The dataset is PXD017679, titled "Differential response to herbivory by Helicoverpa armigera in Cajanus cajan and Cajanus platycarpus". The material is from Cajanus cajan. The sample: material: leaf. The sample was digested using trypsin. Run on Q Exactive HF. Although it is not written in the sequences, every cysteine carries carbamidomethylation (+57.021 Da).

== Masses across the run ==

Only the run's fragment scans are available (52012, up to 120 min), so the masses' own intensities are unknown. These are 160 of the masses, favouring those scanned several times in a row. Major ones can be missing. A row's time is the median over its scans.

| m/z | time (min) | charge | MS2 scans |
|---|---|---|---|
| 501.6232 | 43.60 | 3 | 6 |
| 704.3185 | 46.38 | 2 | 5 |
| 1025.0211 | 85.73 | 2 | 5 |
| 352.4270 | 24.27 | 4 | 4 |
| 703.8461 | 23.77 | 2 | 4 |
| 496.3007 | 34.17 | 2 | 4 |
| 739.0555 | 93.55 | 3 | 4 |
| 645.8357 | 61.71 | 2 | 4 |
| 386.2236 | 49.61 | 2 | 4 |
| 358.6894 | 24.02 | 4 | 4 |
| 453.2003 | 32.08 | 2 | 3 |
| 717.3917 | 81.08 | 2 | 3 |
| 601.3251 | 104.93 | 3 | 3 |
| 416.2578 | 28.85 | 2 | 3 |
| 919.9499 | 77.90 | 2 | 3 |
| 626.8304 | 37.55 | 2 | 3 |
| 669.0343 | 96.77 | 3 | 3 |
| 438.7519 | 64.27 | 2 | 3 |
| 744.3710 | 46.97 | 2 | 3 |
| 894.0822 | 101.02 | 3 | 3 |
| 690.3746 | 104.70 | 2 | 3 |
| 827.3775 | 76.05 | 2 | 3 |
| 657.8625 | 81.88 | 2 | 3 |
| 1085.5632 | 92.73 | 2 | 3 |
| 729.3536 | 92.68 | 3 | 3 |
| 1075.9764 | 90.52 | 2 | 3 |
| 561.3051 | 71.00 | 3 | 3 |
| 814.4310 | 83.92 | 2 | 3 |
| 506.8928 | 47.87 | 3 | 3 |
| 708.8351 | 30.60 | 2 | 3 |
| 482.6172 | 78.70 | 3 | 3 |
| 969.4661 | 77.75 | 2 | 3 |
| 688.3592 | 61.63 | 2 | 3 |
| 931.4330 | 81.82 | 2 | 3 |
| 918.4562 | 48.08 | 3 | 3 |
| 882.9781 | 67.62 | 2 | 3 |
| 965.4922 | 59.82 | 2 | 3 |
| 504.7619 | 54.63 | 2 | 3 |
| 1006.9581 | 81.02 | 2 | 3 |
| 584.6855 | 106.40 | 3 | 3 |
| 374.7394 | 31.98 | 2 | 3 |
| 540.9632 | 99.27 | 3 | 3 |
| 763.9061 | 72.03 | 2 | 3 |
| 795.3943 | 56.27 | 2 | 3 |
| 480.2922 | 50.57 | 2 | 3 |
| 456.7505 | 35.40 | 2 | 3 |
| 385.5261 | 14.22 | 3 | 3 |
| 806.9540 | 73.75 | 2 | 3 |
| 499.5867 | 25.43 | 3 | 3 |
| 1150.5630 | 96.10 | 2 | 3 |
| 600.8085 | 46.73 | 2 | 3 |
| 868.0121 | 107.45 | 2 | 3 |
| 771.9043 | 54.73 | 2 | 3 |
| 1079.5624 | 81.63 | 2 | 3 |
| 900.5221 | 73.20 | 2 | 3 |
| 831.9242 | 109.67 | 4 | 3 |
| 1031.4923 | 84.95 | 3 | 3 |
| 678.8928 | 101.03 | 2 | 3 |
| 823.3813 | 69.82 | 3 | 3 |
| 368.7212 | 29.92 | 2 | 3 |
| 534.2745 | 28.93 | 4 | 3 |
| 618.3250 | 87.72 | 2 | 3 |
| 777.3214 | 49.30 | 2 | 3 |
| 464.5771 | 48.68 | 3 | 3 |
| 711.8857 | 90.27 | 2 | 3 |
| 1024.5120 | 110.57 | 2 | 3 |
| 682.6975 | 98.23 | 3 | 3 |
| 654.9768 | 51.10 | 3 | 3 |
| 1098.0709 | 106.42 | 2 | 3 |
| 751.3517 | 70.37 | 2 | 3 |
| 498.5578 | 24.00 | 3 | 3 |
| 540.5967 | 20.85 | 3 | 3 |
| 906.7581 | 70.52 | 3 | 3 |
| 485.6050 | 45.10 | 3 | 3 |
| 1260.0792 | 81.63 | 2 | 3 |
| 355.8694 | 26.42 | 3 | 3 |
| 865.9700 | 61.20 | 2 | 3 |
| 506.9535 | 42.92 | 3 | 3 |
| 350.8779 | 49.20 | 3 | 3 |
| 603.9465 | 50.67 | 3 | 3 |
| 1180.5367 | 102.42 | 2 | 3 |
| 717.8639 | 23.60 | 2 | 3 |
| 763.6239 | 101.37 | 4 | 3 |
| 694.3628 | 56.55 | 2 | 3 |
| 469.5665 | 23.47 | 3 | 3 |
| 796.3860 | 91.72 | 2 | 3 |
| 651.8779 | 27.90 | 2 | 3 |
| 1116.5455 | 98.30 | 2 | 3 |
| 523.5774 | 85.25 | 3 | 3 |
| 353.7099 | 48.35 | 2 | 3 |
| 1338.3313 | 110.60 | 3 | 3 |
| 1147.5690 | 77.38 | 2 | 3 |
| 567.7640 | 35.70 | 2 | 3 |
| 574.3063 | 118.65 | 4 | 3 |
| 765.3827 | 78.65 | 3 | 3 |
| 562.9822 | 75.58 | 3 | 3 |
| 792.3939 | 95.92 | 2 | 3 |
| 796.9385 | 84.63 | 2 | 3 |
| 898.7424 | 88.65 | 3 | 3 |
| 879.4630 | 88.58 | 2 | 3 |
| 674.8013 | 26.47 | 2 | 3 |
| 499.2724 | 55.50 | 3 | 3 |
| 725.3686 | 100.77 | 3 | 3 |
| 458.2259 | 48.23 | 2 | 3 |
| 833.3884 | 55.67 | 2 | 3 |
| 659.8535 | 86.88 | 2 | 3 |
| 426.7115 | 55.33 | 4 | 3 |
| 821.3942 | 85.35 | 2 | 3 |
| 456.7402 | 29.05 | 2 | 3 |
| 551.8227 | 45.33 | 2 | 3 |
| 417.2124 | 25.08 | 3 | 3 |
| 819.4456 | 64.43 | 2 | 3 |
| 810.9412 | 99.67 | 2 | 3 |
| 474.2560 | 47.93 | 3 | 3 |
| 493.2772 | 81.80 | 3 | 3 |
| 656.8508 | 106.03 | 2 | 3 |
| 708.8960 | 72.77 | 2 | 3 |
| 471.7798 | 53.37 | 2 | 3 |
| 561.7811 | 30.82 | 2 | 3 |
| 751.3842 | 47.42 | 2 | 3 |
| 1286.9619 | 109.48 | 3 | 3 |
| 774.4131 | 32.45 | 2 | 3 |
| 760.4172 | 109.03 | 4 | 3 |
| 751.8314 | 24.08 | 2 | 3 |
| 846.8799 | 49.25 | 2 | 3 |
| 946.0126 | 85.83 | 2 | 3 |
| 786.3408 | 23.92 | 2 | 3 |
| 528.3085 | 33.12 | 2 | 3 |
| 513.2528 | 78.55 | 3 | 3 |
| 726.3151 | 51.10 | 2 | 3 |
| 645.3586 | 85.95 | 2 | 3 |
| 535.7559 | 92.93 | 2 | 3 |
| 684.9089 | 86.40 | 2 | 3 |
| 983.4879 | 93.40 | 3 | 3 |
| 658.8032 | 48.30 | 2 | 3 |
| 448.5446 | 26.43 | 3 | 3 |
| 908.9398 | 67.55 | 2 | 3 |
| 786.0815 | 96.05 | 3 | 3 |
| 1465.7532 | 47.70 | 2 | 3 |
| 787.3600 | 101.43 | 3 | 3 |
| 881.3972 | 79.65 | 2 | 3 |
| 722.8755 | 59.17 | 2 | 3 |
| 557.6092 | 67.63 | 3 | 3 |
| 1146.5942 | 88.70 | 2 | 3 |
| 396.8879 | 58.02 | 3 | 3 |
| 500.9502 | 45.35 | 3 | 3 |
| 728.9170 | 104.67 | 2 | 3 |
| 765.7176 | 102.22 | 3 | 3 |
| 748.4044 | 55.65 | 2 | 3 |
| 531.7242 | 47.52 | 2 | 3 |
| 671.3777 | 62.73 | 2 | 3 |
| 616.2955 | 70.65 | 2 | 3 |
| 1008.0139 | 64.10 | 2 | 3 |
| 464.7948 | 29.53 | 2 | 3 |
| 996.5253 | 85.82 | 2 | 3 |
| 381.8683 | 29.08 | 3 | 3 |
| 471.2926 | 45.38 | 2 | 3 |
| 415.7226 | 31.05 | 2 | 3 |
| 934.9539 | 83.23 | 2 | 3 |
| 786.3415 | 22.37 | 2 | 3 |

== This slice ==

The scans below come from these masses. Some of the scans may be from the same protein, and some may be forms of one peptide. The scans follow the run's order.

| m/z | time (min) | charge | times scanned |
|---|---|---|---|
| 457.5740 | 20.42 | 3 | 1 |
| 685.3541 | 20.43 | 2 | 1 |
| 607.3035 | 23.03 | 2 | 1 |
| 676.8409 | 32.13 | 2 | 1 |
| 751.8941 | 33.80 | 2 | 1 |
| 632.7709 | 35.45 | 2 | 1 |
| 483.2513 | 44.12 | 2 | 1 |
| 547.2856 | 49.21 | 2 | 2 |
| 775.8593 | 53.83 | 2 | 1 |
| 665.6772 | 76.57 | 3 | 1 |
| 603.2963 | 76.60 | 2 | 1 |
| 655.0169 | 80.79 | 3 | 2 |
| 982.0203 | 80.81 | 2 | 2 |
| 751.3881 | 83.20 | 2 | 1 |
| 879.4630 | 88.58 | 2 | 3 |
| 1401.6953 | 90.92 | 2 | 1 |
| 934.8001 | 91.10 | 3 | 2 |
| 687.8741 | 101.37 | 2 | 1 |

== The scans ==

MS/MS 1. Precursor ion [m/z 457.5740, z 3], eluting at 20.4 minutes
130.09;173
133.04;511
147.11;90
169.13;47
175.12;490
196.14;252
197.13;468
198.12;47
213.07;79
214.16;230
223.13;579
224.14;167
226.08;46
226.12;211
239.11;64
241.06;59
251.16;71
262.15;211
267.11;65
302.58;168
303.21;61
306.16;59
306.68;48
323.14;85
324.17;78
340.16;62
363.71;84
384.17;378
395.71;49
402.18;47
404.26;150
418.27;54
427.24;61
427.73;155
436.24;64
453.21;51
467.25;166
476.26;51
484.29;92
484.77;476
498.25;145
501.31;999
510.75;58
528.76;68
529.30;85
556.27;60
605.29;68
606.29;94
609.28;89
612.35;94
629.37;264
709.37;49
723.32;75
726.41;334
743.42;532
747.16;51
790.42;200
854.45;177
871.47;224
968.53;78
Proposed peptide: QICPQNQPTKR picked at isotope +1
Probability: 99%
Identified fragments: 133.04 (immonium C(cam)); 175.12 (y(1)); 198.12 (internal PQ-CO); 214.16 (a(2)); 224.14 (b(2)-H2O); 226.12 (internal PQ); 251.16 (y(4)++); 303.21 (y(2)); 306.68 (y(5)-NH3++); 340.16 (internal PQN); 384.17 (b(3)-H2O); 402.18 (b(3)); 404.26 (y(3)); 427.24 (y(7)-H2O++); 427.73 (y(7)-NH3++); 436.24 (y(7)++); 476.26 (y(8)-NH3++); 484.29 (y(4)-NH3); 484.77 (y(8)++); 501.31 (y(4)); 556.27 (y(9)-NH3++); 609.28 (b(5)-H2O); 612.35 (y(5)-NH3); 629.37 (y(5)); 723.32 (b(6)-H2O); 743.42 (y(6)); 854.45 (y(7)-NH3); 871.47 (y(7)); 968.53 (y(8))

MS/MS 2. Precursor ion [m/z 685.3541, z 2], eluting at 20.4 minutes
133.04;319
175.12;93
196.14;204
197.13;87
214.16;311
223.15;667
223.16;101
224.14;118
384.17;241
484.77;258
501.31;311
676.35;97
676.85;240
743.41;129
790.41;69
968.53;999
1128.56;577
Proposed peptide: QICPQNQPTKR
Probability: 99%
Identified fragments: 133.04 (immonium C(cam)); 175.12 (y(1)); 214.16 (a(2)); 224.14 (b(2)-H2O); 384.17 (b(3)-H2O); 484.77 (y(8)++); 501.31 (y(4)); 676.35 (parent-H2O++); 743.41 (y(6)); 968.53 (y(8)); 1128.56 (y(9))

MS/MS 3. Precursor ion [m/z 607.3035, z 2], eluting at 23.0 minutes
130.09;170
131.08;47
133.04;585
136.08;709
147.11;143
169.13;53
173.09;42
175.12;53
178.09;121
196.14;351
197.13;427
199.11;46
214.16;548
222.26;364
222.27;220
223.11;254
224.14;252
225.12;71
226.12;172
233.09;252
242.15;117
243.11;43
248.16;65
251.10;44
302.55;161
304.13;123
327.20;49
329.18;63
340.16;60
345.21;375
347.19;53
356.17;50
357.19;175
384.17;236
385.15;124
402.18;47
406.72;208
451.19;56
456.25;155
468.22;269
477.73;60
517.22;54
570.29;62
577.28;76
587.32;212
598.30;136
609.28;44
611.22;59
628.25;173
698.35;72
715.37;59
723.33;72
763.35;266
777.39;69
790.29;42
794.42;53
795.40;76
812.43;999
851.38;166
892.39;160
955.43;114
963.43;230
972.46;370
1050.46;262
Relative to scan 2, this peptide measures about 156.10 Da lighter. Moved by the same mass, divided by the ion's charge: that scan's y(4) to 345.21 (y(3) here), y(6) to 587.32 (y(5) here), y(8) to 812.43 (y(7) here), y(8)++ to 406.72 (y(7)++ here), y(9) to 972.46 (y(8) here).
Proposed peptide: QICPQNQPTK
Probability: 99%
Identified fragments: 130.09 (y(1)-NH3); 133.04 (immonium C(cam)); 147.11 (y(1)); 199.11 (internal PT); 214.16 (a(2)); 224.14 (b(2)-H2O); 225.12 (b(2)-NH3); 226.12 (internal PQ); 242.15 (b(2)); 243.11 (internal QN); 248.16 (y(2)); 327.20 (y(3)-H2O); 340.16 (internal PQN); 345.21 (y(3)); 384.17 (b(3)-H2O); 385.15 (b(3)-NH3); 402.18 (b(3)); 406.72 (y(7)++); 456.25 (y(4)-NH3); 468.22 (internal PQNQ); 477.73 (y(8)-H2O++); 570.29 (y(5)-NH3); 587.32 (y(5)); 598.30 (parent-H2O++); 609.28 (b(5)-H2O); 698.35 (y(6)-NH3); 715.37 (y(6)); 723.33 (b(6)-H2O); 794.42 (y(7)-H2O); 795.40 (y(7)-NH3); 812.43 (y(7)); 851.38 (b(7)-H2O); 955.43 (y(8)-NH3); 972.46 (y(8)); 1050.46 (b(9)-NH3)

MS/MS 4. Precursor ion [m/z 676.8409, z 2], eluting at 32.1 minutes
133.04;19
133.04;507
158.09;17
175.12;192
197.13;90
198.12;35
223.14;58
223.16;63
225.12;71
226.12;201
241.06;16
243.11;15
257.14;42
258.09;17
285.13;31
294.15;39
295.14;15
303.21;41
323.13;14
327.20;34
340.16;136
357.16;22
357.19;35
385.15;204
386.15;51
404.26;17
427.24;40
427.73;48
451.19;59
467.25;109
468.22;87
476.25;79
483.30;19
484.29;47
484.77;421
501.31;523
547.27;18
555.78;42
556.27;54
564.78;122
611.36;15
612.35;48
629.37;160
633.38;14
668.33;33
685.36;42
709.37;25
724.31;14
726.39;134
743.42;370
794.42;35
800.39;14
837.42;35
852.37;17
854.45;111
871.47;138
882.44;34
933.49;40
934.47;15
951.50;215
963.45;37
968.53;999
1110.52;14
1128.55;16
Against scan 2, this peptide measures about 17.03 Da lighter. Shared peaks include scan 2's y(1), y(4), y(6), y(8), y(8)++ and y(9).
Proposed peptide: [Gln->pyro-Glu]-QICPQNQPTKR
Probability: 99%
Identified fragments: 133.04 (immonium C(cam)); 158.09 (y(1)-NH3); 175.12 (y(1)); 197.13 (a(2)); 198.12 (internal PQ-CO); 225.12 (b(2)); 226.12 (internal PQ); 243.11 (internal QN); 258.09 (internal CP); 303.21 (y(2)); 327.20 (internal PTK); 340.16 (internal PQN); 357.16 (a(3)); 385.15 (b(3)); 386.15 (internal CPQ); 404.26 (y(3)); 427.24 (y(7)-H2O++); 427.73 (y(7)-NH3++); 468.22 (internal PQNQ); 476.25 (y(8)-NH3++); 483.30 (y(4)-H2O); 484.29 (y(4)-NH3); 484.77 (y(8)++); 501.31 (y(4)); 555.78 (y(9)-H2O++); 556.27 (y(9)-NH3++); 564.78 (y(9)++); 611.36 (y(5)-H2O); 612.35 (y(5)-NH3); 629.37 (y(5)); 668.33 (parent-NH3++); 724.31 (b(6)); 726.39 (y(6)-NH3); 743.42 (y(6)); 852.37 (b(7)); 854.45 (y(7)-NH3); 871.47 (y(7)); 951.50 (y(8)-NH3); 968.53 (y(8)); 1128.55 (y(9))

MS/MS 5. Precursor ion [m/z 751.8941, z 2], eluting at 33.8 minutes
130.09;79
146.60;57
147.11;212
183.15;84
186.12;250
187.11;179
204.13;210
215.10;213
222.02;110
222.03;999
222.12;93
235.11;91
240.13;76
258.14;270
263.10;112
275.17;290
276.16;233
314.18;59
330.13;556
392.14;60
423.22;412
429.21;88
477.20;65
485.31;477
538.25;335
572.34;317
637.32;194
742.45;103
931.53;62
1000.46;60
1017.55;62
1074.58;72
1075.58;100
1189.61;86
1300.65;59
Proposed peptide: no reliable match

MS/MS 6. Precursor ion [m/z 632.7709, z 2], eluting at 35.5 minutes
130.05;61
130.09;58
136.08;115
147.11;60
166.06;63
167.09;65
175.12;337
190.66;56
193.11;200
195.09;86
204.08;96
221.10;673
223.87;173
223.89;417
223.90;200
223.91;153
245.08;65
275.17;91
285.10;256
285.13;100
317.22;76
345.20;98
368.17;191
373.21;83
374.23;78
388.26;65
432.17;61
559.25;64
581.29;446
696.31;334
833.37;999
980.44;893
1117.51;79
Proposed peptide: M[Oxidation]HFHDCFVR
Probability: 99%
Identified fragments: 175.12 (y(1)); 221.10 (b(2)-CH4SO); 285.10 (b(2)); 285.13 (internal HF); 368.17 (b(3)-CH4SO); 432.17 (b(3)); 559.25 (y(8)++); 581.29 (y(4)); 696.31 (y(5)); 833.37 (y(6)); 980.44 (y(7))

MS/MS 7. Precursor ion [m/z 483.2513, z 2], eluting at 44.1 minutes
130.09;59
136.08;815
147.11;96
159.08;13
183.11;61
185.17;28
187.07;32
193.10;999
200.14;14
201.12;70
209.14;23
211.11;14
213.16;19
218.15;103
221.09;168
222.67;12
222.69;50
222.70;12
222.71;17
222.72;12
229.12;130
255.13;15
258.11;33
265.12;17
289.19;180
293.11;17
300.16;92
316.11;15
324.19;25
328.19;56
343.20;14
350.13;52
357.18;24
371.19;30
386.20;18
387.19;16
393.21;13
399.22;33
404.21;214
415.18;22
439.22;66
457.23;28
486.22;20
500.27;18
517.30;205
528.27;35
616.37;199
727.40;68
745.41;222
Proposed peptide: GYEVIDAAK
Probability: 99%
Identified fragments: 130.09 (y(1)-NH3); 136.08 (immonium Y); 147.11 (y(1)); 159.08 (internal DA-CO); 185.17 (internal VI-CO); 187.07 (internal DA); 193.10 (a(2)); 200.14 (y(2)-H2O); 201.12 (y(2)-NH3); 211.11 (internal EV-H2O); 213.16 (internal VI); 218.15 (y(2)); 221.09 (b(2)); 229.12 (internal EV); 258.11 (internal DAA); 265.12 (internal YE-CO); 289.19 (y(3)); 293.11 (internal YE); 300.16 (internal IDA); 328.19 (internal VID); 350.13 (b(3)); 371.19 (internal IDAA); 386.20 (y(4)-H2O); 387.19 (y(4)-NH3); 399.22 (internal VIDA); 404.21 (y(4)); 457.23 (internal EVID); 500.27 (y(5)-NH3); 517.30 (y(5)); 616.37 (y(6)); 727.40 (y(7)-H2O); 745.41 (y(7))

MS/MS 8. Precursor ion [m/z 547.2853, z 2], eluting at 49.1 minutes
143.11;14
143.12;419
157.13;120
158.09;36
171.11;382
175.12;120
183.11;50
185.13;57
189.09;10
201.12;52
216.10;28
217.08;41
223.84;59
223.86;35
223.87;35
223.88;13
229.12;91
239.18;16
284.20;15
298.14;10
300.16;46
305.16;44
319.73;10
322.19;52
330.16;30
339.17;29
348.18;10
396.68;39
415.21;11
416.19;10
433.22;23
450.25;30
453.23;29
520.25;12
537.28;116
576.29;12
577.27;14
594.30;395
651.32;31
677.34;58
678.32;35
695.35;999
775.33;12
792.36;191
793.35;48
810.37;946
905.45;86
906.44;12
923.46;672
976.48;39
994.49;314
Proposed peptide: VALDTGSQFR
Probability: 99%
Identified fragments: 143.12 (a(2)); 157.13 (internal AL-CO); 158.09 (y(1)-NH3); 171.11 (b(2)); 175.12 (y(1)); 185.13 (internal AL); 189.09 (internal DT-CO); 201.12 (internal LD-CO); 216.10 (internal SQ); 217.08 (internal DT); 229.12 (internal LD); 284.20 (b(3)); 300.16 (internal ALD); 305.16 (y(2)-NH3); 322.19 (y(2)); 330.16 (internal LDT); 339.17 (y(6)-H2O++); 348.18 (y(6)++); 396.68 (y(7)-H2O++); 433.22 (y(3)-NH3); 450.25 (y(3)); 453.23 (y(8)-H2O++); 520.25 (y(4)-NH3); 537.28 (y(4)); 576.29 (y(5)-H2O); 577.27 (y(5)-NH3); 594.30 (y(5)); 677.34 (y(6)-H2O); 678.32 (y(6)-NH3); 695.35 (y(6)); 792.36 (y(7)-H2O); 793.35 (y(7)-NH3); 810.37 (y(7)); 905.45 (y(8)-H2O); 906.44 (y(8)-NH3); 923.46 (y(8)); 976.48 (y(9)-H2O); 994.49 (y(9))

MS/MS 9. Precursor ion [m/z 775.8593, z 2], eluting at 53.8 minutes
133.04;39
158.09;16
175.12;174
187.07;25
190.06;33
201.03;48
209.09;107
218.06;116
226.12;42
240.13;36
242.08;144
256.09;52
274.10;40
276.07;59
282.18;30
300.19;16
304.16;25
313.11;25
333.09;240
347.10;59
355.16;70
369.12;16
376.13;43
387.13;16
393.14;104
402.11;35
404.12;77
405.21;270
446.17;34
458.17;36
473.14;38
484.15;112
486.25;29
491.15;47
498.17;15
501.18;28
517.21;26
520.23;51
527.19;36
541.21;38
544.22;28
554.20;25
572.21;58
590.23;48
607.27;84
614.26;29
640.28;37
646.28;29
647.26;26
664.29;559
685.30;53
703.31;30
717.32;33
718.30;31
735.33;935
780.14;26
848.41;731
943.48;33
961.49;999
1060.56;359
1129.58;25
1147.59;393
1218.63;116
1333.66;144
Proposed peptide: unidentified

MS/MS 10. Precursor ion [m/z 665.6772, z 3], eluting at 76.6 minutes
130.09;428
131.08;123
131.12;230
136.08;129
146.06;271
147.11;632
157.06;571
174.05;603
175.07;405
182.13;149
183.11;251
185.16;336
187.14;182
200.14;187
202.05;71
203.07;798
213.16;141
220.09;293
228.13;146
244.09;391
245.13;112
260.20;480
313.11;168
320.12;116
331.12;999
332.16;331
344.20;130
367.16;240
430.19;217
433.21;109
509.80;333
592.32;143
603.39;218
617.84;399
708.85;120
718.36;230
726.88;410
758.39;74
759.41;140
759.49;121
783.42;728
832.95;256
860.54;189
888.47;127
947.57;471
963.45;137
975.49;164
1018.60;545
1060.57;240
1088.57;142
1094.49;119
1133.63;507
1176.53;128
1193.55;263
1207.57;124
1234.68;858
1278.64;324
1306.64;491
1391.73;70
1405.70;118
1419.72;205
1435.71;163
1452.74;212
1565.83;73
Proposed peptide: SDQVLW[Dioxidation]TDASTRPFVIK
Probability: 90%
Identified fragments: 130.09 (y(1)-NH3); 147.11 (y(1)); 175.07 (a(2)); 185.16 (internal VL-CO); 200.14 (internal QV-CO); 203.07 (b(2)); 213.16 (internal VL); 228.13 (internal QV); 244.09 (internal DQ); 245.13 (internal PF); 260.20 (y(2)); 313.11 (b(3)-H2O); 320.12 (internal W[Dioxidation]T); 331.12 (b(3)); 332.16 (internal LW[Dioxidation]); 344.20 (internal PFV); 430.19 (b(4)); 433.21 (internal LW[Dioxidation]T); 509.80 (y(9)++); 603.39 (y(5)); 617.84 (y(11)++); 718.36 (y(12)-NH3++); 726.88 (y(12)++); 759.49 (y(6)); 783.42 (y(13)++); 832.95 (y(14)++); 860.54 (y(7)); 888.47 (y(15)-NH3++); 947.57 (y(8)); 1018.60 (y(9)); 1133.63 (y(10)); 1234.68 (y(11)); 1435.71 (y(12)-NH3); 1452.74 (y(12)); 1565.83 (y(13))

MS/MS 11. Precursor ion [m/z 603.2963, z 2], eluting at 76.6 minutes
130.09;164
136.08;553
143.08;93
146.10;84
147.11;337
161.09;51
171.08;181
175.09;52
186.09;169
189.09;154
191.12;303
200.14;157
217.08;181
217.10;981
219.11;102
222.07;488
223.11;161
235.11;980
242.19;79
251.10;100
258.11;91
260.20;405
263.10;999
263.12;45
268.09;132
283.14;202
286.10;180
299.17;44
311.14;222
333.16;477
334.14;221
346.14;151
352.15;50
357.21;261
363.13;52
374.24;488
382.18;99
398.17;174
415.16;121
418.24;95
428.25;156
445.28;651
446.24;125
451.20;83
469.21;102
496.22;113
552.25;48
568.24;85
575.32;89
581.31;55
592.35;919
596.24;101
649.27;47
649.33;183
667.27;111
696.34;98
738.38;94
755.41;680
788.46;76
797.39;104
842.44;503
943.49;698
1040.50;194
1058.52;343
Proposed peptide: FDTSYFANLK
Probability: 99%
Identified fragments: 130.09 (y(1)-NH3); 136.08 (immonium Y); 147.11 (y(1)); 161.09 (internal TS-CO); 171.08 (internal TS-H2O); 186.09 (internal AN); 189.09 (internal TS); 191.12 (internal FA-CO); 217.08 (internal DT); 219.11 (internal FA); 223.11 (internal SY-CO); 235.11 (a(2)); 242.19 (y(2)-H2O); 251.10 (internal SY); 260.20 (y(2)); 263.10 (b(2)); 283.14 (internal YF-CO); 299.17 (internal ANL); 311.14 (internal YF); 333.16 (internal FAN); 334.14 (internal TSY-H2O); 346.14 (b(3)-H2O); 352.15 (internal TSY); 357.21 (y(3)-NH3); 374.24 (y(3)); 382.18 (internal YFA); 398.17 (internal SYF); 428.25 (y(4)-NH3); 445.28 (y(4)); 446.24 (internal FANL); 469.21 (internal SYFA); 496.22 (internal YFAN); 575.32 (y(5)-NH3); 592.35 (y(5)); 596.24 (b(5)-H2O); 738.38 (y(6)-NH3); 755.41 (y(6)); 842.44 (y(7)); 943.49 (y(8)); 1040.50 (y(9)-H2O); 1058.52 (y(9))

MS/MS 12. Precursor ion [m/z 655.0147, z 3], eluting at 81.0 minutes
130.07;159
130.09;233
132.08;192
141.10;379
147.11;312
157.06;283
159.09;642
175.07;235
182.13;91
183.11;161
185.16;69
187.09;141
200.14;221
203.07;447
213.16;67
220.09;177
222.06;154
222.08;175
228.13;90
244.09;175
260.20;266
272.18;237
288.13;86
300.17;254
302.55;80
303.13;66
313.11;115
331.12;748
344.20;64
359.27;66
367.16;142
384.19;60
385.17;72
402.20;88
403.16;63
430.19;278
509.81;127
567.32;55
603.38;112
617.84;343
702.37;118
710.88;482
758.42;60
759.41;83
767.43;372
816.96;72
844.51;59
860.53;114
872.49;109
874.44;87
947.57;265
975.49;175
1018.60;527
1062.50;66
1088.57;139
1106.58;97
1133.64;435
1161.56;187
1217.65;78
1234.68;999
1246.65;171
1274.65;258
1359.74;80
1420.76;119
Relative to scan 10, the neutral mass is about 31.99 Da lighter. Recurring here: scan 10's y(5), y(7), y(8), y(9), y(9)++, y(10), y(11) and y(11)++. Moved by the same mass, divided by the ion's charge: that scan's y(12) to 1420.76, y(12)++ to 710.88, y(13)++ to 767.43, y(14)++ to 816.96.
Proposed peptide: SDQVLWTDASTRPFVIK
Probability: 99%
Identified fragments: 130.09 (y(1)-NH3); 147.11 (y(1)); 159.09 (immonium W); 175.07 (a(2)); 185.16 (internal VL-CO); 200.14 (internal QV-CO); 203.07 (b(2)); 213.16 (internal VL); 228.13 (internal QV); 244.09 (internal DQ); 260.20 (y(2)); 272.18 (internal LW-CO); 288.13 (internal WT); 300.17 (internal LW); 303.13 (a(3)); 313.11 (b(3)-H2O); 331.12 (b(3)); 344.20 (internal PFV); 359.27 (y(3)); 402.20 (a(4)); 403.16 (internal WTD); 430.19 (b(4)); 509.81 (y(9)++); 567.32 (y(10)++); 603.38 (y(5)); 617.84 (y(11)++); 702.37 (y(12)-NH3++); 710.88 (y(12)++); 758.42 (y(13)-H2O++); 767.43 (y(13)++); 816.96 (y(14)++); 860.53 (y(7)); 947.57 (y(8)); 1018.60 (y(9)); 1133.64 (y(10)); 1217.65 (y(11)-NH3); 1234.68 (y(11)); 1420.76 (y(12))

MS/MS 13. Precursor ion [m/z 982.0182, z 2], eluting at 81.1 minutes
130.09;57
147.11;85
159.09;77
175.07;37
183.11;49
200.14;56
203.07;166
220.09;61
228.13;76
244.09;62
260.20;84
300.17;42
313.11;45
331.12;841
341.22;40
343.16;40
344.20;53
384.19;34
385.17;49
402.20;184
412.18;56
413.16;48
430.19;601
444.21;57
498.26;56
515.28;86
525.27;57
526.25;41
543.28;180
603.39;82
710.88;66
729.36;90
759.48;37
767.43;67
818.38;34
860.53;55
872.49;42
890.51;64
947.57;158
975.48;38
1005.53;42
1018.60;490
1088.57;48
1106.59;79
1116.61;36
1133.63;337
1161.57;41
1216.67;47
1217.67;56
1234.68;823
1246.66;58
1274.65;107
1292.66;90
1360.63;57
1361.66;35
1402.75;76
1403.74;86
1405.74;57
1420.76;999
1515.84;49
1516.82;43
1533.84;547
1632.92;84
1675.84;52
Same neutral mass as scan 12, in a different charge state and at about the same time. Recurring here: scan 12's y(7), y(8), y(9), y(10), y(11), y(12), y(12)++ and y(13)++.
Proposed peptide: SDQVLWTDASTRPFVIK
Probability: 99%
Identified fragments: 130.09 (y(1)-NH3); 147.11 (y(1)); 159.09 (immonium W); 175.07 (a(2)); 200.14 (internal QV-CO); 203.07 (b(2)); 228.13 (internal QV); 244.09 (internal DQ); 260.20 (y(2)); 300.17 (internal LW); 313.11 (b(3)-H2O); 331.12 (b(3)); 341.22 (internal QVL); 343.16 (internal DQV); 344.20 (internal PFV); 402.20 (a(4)); 412.18 (b(4)-H2O); 413.16 (b(4)-NH3); 430.19 (b(4)); 515.28 (a(5)); 525.27 (b(5)-H2O); 526.25 (b(5)-NH3); 543.28 (b(5)); 603.39 (y(5)); 710.88 (y(12)++); 729.36 (b(6)); 759.48 (y(6)); 767.43 (y(13)++); 860.53 (y(7)); 947.57 (y(8)); 1018.60 (y(9)); 1116.61 (y(10)-NH3); 1133.63 (y(10)); 1216.67 (y(11)-H2O); 1234.68 (y(11)); 1402.75 (y(12)-H2O); 1403.74 (y(12)-NH3); 1420.76 (y(12)); 1515.84 (y(13)-H2O); 1516.82 (y(13)-NH3); 1533.84 (y(13)); 1632.92 (y(14))

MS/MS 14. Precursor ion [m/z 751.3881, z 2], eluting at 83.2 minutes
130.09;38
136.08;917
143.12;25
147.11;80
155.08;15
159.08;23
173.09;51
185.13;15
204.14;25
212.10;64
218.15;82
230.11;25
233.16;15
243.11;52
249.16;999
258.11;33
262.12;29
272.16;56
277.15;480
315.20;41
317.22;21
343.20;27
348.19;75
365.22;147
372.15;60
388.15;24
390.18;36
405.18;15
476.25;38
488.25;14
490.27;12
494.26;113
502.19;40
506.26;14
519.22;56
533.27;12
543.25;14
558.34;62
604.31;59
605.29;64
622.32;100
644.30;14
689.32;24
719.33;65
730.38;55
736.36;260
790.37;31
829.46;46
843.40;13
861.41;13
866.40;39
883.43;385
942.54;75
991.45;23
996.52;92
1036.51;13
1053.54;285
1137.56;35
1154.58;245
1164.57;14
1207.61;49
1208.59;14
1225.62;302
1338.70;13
Proposed peptide: YLATGLFNQEFAK
Probability: 99%
Identified fragments: 130.09 (y(1)-NH3); 136.08 (immonium Y); 147.11 (y(1)); 155.08 (internal AT-H2O); 159.08 (internal TG); 173.09 (internal AT); 185.13 (internal LA); 212.10 (internal ATG-H2O); 218.15 (y(2)); 230.11 (internal ATG); 243.11 (internal NQ); 249.16 (a(2)); 258.11 (internal QE); 262.12 (internal FN); 272.16 (internal TGL); 277.15 (b(2)); 343.20 (internal LATG); 348.19 (b(3)); 365.22 (y(3)); 372.15 (internal NQE); 390.18 (internal FNQ); 405.18 (internal QEF); 476.25 (y(4)-H2O); 488.25 (b(5)-H2O); 494.26 (y(4)); 506.26 (b(5)); 519.22 (internal FNQE); 604.31 (y(5)-H2O); 605.29 (y(5)-NH3); 622.32 (y(5)); 719.33 (y(6)-NH3); 736.36 (y(6)); 866.40 (y(7)-NH3); 883.43 (y(7)); 996.52 (y(8)); 1036.51 (y(9)-NH3); 1053.54 (y(9)); 1137.56 (b(10)); 1154.58 (y(10)); 1207.61 (y(11)-H2O); 1208.59 (y(11)-NH3); 1225.62 (y(11)); 1338.70 (y(12))

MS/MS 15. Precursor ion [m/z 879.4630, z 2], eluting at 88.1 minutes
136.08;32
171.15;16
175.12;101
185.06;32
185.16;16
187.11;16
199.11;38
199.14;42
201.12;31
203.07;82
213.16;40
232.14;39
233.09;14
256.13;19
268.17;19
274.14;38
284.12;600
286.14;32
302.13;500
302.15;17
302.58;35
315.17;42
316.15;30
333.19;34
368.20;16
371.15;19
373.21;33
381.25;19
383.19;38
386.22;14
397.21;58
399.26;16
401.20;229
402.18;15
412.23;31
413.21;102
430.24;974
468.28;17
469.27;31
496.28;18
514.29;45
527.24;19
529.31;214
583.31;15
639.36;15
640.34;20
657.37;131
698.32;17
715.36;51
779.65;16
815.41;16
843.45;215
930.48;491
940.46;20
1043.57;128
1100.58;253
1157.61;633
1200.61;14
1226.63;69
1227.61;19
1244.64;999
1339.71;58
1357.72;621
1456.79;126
Proposed peptide: DSVVLSGGLSWQVPTGR
Probability: 99%
Identified fragments: 171.15 (internal VV-CO); 175.12 (y(1)); 185.06 (b(2)-H2O); 185.16 (internal VL-CO); 187.11 (internal SV); 199.11 (internal PT); 199.14 (internal VV); 201.12 (internal LS); 203.07 (b(2)); 213.16 (internal VL); 232.14 (y(2)); 256.13 (internal PTG); 274.14 (a(3)); 284.12 (b(3)-H2O); 302.13 (b(3)); 315.17 (internal LSGG); 333.19 (y(3)); 373.21 (a(4)); 383.19 (b(4)-H2O); 399.26 (internal SVVL); 401.20 (b(4)); 402.18 (internal SWQ); 412.23 (y(4)-H2O); 413.21 (y(4)-NH3); 430.24 (y(4)); 496.28 (b(5)-H2O); 514.29 (b(5)); 529.31 (y(5)); 583.31 (b(6)-H2O); 639.36 (y(6)-H2O); 657.37 (y(6)); 715.36 (b(8)); 843.45 (y(7)); 930.48 (y(8)); 1043.57 (y(9)); 1100.58 (y(10)); 1157.61 (y(11)); 1226.63 (y(12)-H2O); 1227.61 (y(12)-NH3); 1244.64 (y(12)); 1339.71 (y(13)-H2O); 1357.72 (y(13)); 1456.79 (y(14))

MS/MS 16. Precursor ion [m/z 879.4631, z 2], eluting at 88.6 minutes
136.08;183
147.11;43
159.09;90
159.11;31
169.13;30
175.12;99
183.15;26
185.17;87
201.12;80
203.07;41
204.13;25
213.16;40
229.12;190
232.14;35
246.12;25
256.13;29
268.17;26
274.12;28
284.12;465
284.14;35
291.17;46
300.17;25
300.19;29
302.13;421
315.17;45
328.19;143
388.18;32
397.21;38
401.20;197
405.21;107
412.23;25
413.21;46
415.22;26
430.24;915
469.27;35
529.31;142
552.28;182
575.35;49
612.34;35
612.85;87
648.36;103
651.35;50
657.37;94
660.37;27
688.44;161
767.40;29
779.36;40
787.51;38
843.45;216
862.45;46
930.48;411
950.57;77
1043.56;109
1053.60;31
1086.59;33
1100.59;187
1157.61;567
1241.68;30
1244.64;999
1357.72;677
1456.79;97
Same precursor as scan 15. Recurring here: scan 15's y(7), y(8), y(9), y(10), y(11), y(12), y(13) and y(14).
Proposed peptide: DSVVLSGGLSWQVPTGR
Probability: 99%
Identified fragments: 159.09 (immonium W); 175.12 (y(1)); 185.17 (internal VL-CO); 201.12 (internal LS); 203.07 (b(2)); 213.16 (internal VL); 232.14 (y(2)); 246.12 (internal SW-CO); 256.13 (internal PTG); 274.12 (internal SW); 284.12 (b(3)-H2O); 300.19 (internal VLS); 302.13 (b(3)); 315.17 (internal LSGG); 401.20 (b(4)); 412.23 (y(4)-H2O); 413.21 (y(4)-NH3); 430.24 (y(4)); 529.31 (y(5)); 657.37 (y(6)); 843.45 (y(7)); 930.48 (y(8)); 1043.56 (y(9)); 1100.59 (y(10)); 1157.61 (y(11)); 1244.64 (y(12)); 1357.72 (y(13)); 1456.79 (y(14))

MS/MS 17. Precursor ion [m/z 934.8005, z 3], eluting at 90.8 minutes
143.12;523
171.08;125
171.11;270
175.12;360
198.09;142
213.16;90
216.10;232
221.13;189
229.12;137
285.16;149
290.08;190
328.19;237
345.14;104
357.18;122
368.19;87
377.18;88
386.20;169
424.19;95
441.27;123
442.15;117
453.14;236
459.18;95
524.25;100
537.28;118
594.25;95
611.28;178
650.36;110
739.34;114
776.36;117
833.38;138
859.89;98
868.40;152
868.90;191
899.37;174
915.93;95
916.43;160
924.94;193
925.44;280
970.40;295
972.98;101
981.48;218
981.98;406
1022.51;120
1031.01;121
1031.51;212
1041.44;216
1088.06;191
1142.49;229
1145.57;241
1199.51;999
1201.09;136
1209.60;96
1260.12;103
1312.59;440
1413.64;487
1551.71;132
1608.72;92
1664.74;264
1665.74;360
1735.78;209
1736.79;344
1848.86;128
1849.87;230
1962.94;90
Proposed peptide: GLNTQDLVILAGGHTIGTAACQSFSDR
Probability: 99%
Identified fragments: 143.12 (a(2)); 171.11 (b(2)); 175.12 (y(1)); 198.09 (internal NT-H2O); 213.16 (internal LV); 216.10 (internal NT); 229.12 (internal DL); 285.16 (b(3)); 328.19 (internal DLV); 345.14 (internal TQD); 357.18 (internal QDL); 368.19 (b(4)-H2O); 377.18 (y(3)); 386.20 (b(4)); 441.27 (internal DLVI); 459.18 (internal NTQD); 524.25 (y(4)); 594.25 (y(5)-NH3); 611.28 (y(5)); 739.34 (y(6)); 859.89 (y(17)-NH3++); 868.40 (y(17)++); 868.90 (y(17)++ isotope); 899.37 (y(7)); 915.93 (y(18)-H2O++); 916.43 (y(18)-H2O++ isotope); 924.94 (y(18)++); 925.44 (y(18)++ isotope); 970.40 (y(8)); 981.48 (y(19)++); 981.98 (y(19)++ isotope); 1031.01 (y(20)++); 1031.51 (y(20)++ isotope); 1041.44 (y(9)); 1088.06 (b(22)-NH3++); 1142.49 (y(10)); 1199.51 (y(11)); 1312.59 (y(12)); 1413.64 (y(13)); 1664.74 (y(16)); 1665.74 (y(16) isotope); 1735.78 (y(17)); 1736.79 (y(17) isotope); 1848.86 (y(18)); 1849.87 (y(18) isotope)

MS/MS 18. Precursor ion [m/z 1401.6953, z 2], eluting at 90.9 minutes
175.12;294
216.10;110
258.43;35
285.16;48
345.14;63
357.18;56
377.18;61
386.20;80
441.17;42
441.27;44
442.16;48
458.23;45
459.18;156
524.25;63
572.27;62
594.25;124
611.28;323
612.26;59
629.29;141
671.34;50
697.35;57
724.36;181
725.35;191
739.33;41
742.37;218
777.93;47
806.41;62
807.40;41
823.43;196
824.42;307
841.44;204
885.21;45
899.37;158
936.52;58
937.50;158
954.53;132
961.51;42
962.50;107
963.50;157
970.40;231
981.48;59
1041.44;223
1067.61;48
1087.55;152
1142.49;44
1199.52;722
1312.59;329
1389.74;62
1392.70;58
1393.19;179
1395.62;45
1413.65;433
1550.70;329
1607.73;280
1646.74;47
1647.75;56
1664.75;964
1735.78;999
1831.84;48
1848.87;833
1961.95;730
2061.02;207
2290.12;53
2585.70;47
The same neutral mass as scan 17, in a different charge state and at about the same time. Recurring here: that scan's y(10), y(11), y(12), y(13), y(16), y(17), y(18) and y(19)++.
Proposed peptide: GLNTQDLVILAGGHTIGTAACQSFSDR
Probability: 99%
Identified fragments: 175.12 (y(1)); 216.10 (internal NT); 285.16 (b(3)); 345.14 (internal TQD); 357.18 (internal QDL); 377.18 (y(3)); 386.20 (b(4)); 441.27 (internal DLVI); 458.23 (internal TQDL); 459.18 (internal NTQD); 524.25 (y(4)); 594.25 (y(5)-NH3); 611.28 (y(5)); 612.26 (b(6)-NH3); 629.29 (b(6)); 724.36 (b(7)-H2O); 725.35 (b(7)-NH3); 739.33 (y(6)); 742.37 (b(7)); 823.43 (b(8)-H2O); 824.42 (b(8)-NH3); 841.44 (b(8)); 899.37 (y(7)); 936.52 (b(9)-H2O); 937.50 (b(9)-NH3); 954.53 (b(9)); 970.40 (y(8)); 981.48 (y(19)++); 1041.44 (y(9)); 1067.61 (b(10)); 1087.55 (y(21)++); 1142.49 (y(10)); 1199.52 (y(11)); 1312.59 (y(12)); 1389.74 (b(14)); 1392.70 (parent-H2O++); 1393.19 (parent-NH3++); 1395.62 (y(13)-H2O); 1413.65 (y(13)); 1550.70 (y(14)); 1607.73 (y(15)); 1646.74 (y(16)-H2O); 1647.75 (y(16)-H2O isotope); 1664.75 (y(16)); 1735.78 (y(17)); 1831.84 (y(18)-NH3); 1848.87 (y(18)); 1961.95 (y(19)); 2061.02 (y(20))

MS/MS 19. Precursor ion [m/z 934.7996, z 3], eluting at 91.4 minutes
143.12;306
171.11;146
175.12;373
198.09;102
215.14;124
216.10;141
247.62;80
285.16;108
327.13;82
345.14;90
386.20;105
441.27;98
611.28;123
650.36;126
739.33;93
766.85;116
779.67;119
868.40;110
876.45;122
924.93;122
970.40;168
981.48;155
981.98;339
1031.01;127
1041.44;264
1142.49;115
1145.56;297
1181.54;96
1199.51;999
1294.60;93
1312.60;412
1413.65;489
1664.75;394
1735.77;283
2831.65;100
Same neutral mass as scan 18, at another charge and at about the same time. Shared peaks include that scan's y(9), y(10), y(11), y(12), y(13), y(16), y(17) and y(19)++.
Proposed peptide: GLNTQDLVILAGGHTIGTAACQSFSDR
Probability: 99%
Identified fragments: 143.12 (a(2)); 171.11 (b(2)); 175.12 (y(1)); 198.09 (internal NT-H2O); 215.14 (internal TI); 216.10 (internal NT); 285.16 (b(3)); 327.13 (internal TQD-H2O); 345.14 (internal TQD); 386.20 (b(4)); 441.27 (internal DLVI); 611.28 (y(5)); 739.33 (y(6)); 766.85 (y(14)-H2O++); 868.40 (y(17)++); 924.93 (y(18)++); 970.40 (y(8)); 981.48 (y(19)++); 981.98 (y(19)++ isotope); 1031.01 (y(20)++); 1041.44 (y(9)); 1142.49 (y(10)); 1199.51 (y(11)); 1312.60 (y(12)); 1413.65 (y(13)); 1664.75 (y(16)); 1735.77 (y(17))

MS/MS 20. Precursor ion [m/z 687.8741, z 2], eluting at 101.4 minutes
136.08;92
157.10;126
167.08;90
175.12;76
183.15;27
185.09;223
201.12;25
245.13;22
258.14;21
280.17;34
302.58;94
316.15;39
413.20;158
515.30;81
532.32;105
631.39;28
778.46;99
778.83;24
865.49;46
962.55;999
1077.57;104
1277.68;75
Proposed peptide: PSIDPSFVPFLR
Probability: 99%
Identified fragments: 157.10 (a(2)); 167.08 (b(2)-H2O); 175.12 (y(1)); 185.09 (b(2)); 201.12 (internal SI); 245.13 (internal PF); 280.17 (b(3)-H2O); 316.15 (internal SID); 413.20 (b(4)); 515.30 (y(4)-NH3); 532.32 (y(4)); 631.39 (y(5)); 778.46 (y(6)); 865.49 (y(7)); 962.55 (y(8)); 1077.57 (y(9)); 1277.68 (y(11))

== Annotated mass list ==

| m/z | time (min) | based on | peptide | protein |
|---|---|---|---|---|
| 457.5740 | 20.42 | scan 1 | QICPQNQPTKR picked at isotope +1 | peroxidase (A0A151T0N8) |
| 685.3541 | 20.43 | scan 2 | QICPQNQPTKR | peroxidase (A0A151T0N8) |
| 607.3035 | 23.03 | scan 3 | QICPQNQPTK | peroxidase (A0A151T0N8) |
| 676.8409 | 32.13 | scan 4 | [Gln->pyro-Glu]-QICPQNQPTKR | peroxidase (A0A151T0N8) |
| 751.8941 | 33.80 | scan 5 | unassigned | - |
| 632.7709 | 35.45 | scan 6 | M[Oxidation]HFHDCFVR | peroxidase (A0A151T0N8) |
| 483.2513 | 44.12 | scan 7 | GYEVIDAAK | peroxidase (A0A151T0N8) |
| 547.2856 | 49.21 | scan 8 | VALDTGSQFR | peroxidase (A0A151T0N8) |
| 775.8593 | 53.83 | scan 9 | unassigned | - |
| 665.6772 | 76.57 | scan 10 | SDQVLW[Dioxidation]TDASTRPFVIK | peroxidase (A0A151T0N8) |
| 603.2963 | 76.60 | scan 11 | FDTSYFANLK | peroxidase (A0A151T0N8) |
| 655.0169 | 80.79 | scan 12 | SDQVLWTDASTRPFVIK | peroxidase (A0A151T0N8) |
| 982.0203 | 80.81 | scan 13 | SDQVLWTDASTRPFVIK | peroxidase (A0A151T0N8) |
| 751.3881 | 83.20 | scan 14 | YLATGLFNQEFAK | peroxidase (A0A151T0N8) |
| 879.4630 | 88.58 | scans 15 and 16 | DSVVLSGGLSWQVPTGR | peroxidase (A0A151T0N8) |
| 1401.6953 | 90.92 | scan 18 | GLNTQDLVILAGGHTIGTAACQSFSDR | peroxidase (A0A151T0N8) |
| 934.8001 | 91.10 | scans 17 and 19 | GLNTQDLVILAGGHTIGTAACQSFSDR | peroxidase (A0A151T0N8) |
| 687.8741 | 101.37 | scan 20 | PSIDPSFVPFLR | peroxidase (A0A151T0N8) |

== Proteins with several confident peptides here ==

- Scans 1, 2, 3, 4, 6, 7, 8, 10, 11, 12, 13, 14, 15, 16, 17, 18, 19 and 20: 11 peptides of peroxidase (KK1_022958, A0A151T0N8). These scans cover residues 1-9, 34-42, 65-81, 113-139, 148-190 and 198-227 of its 253 residues.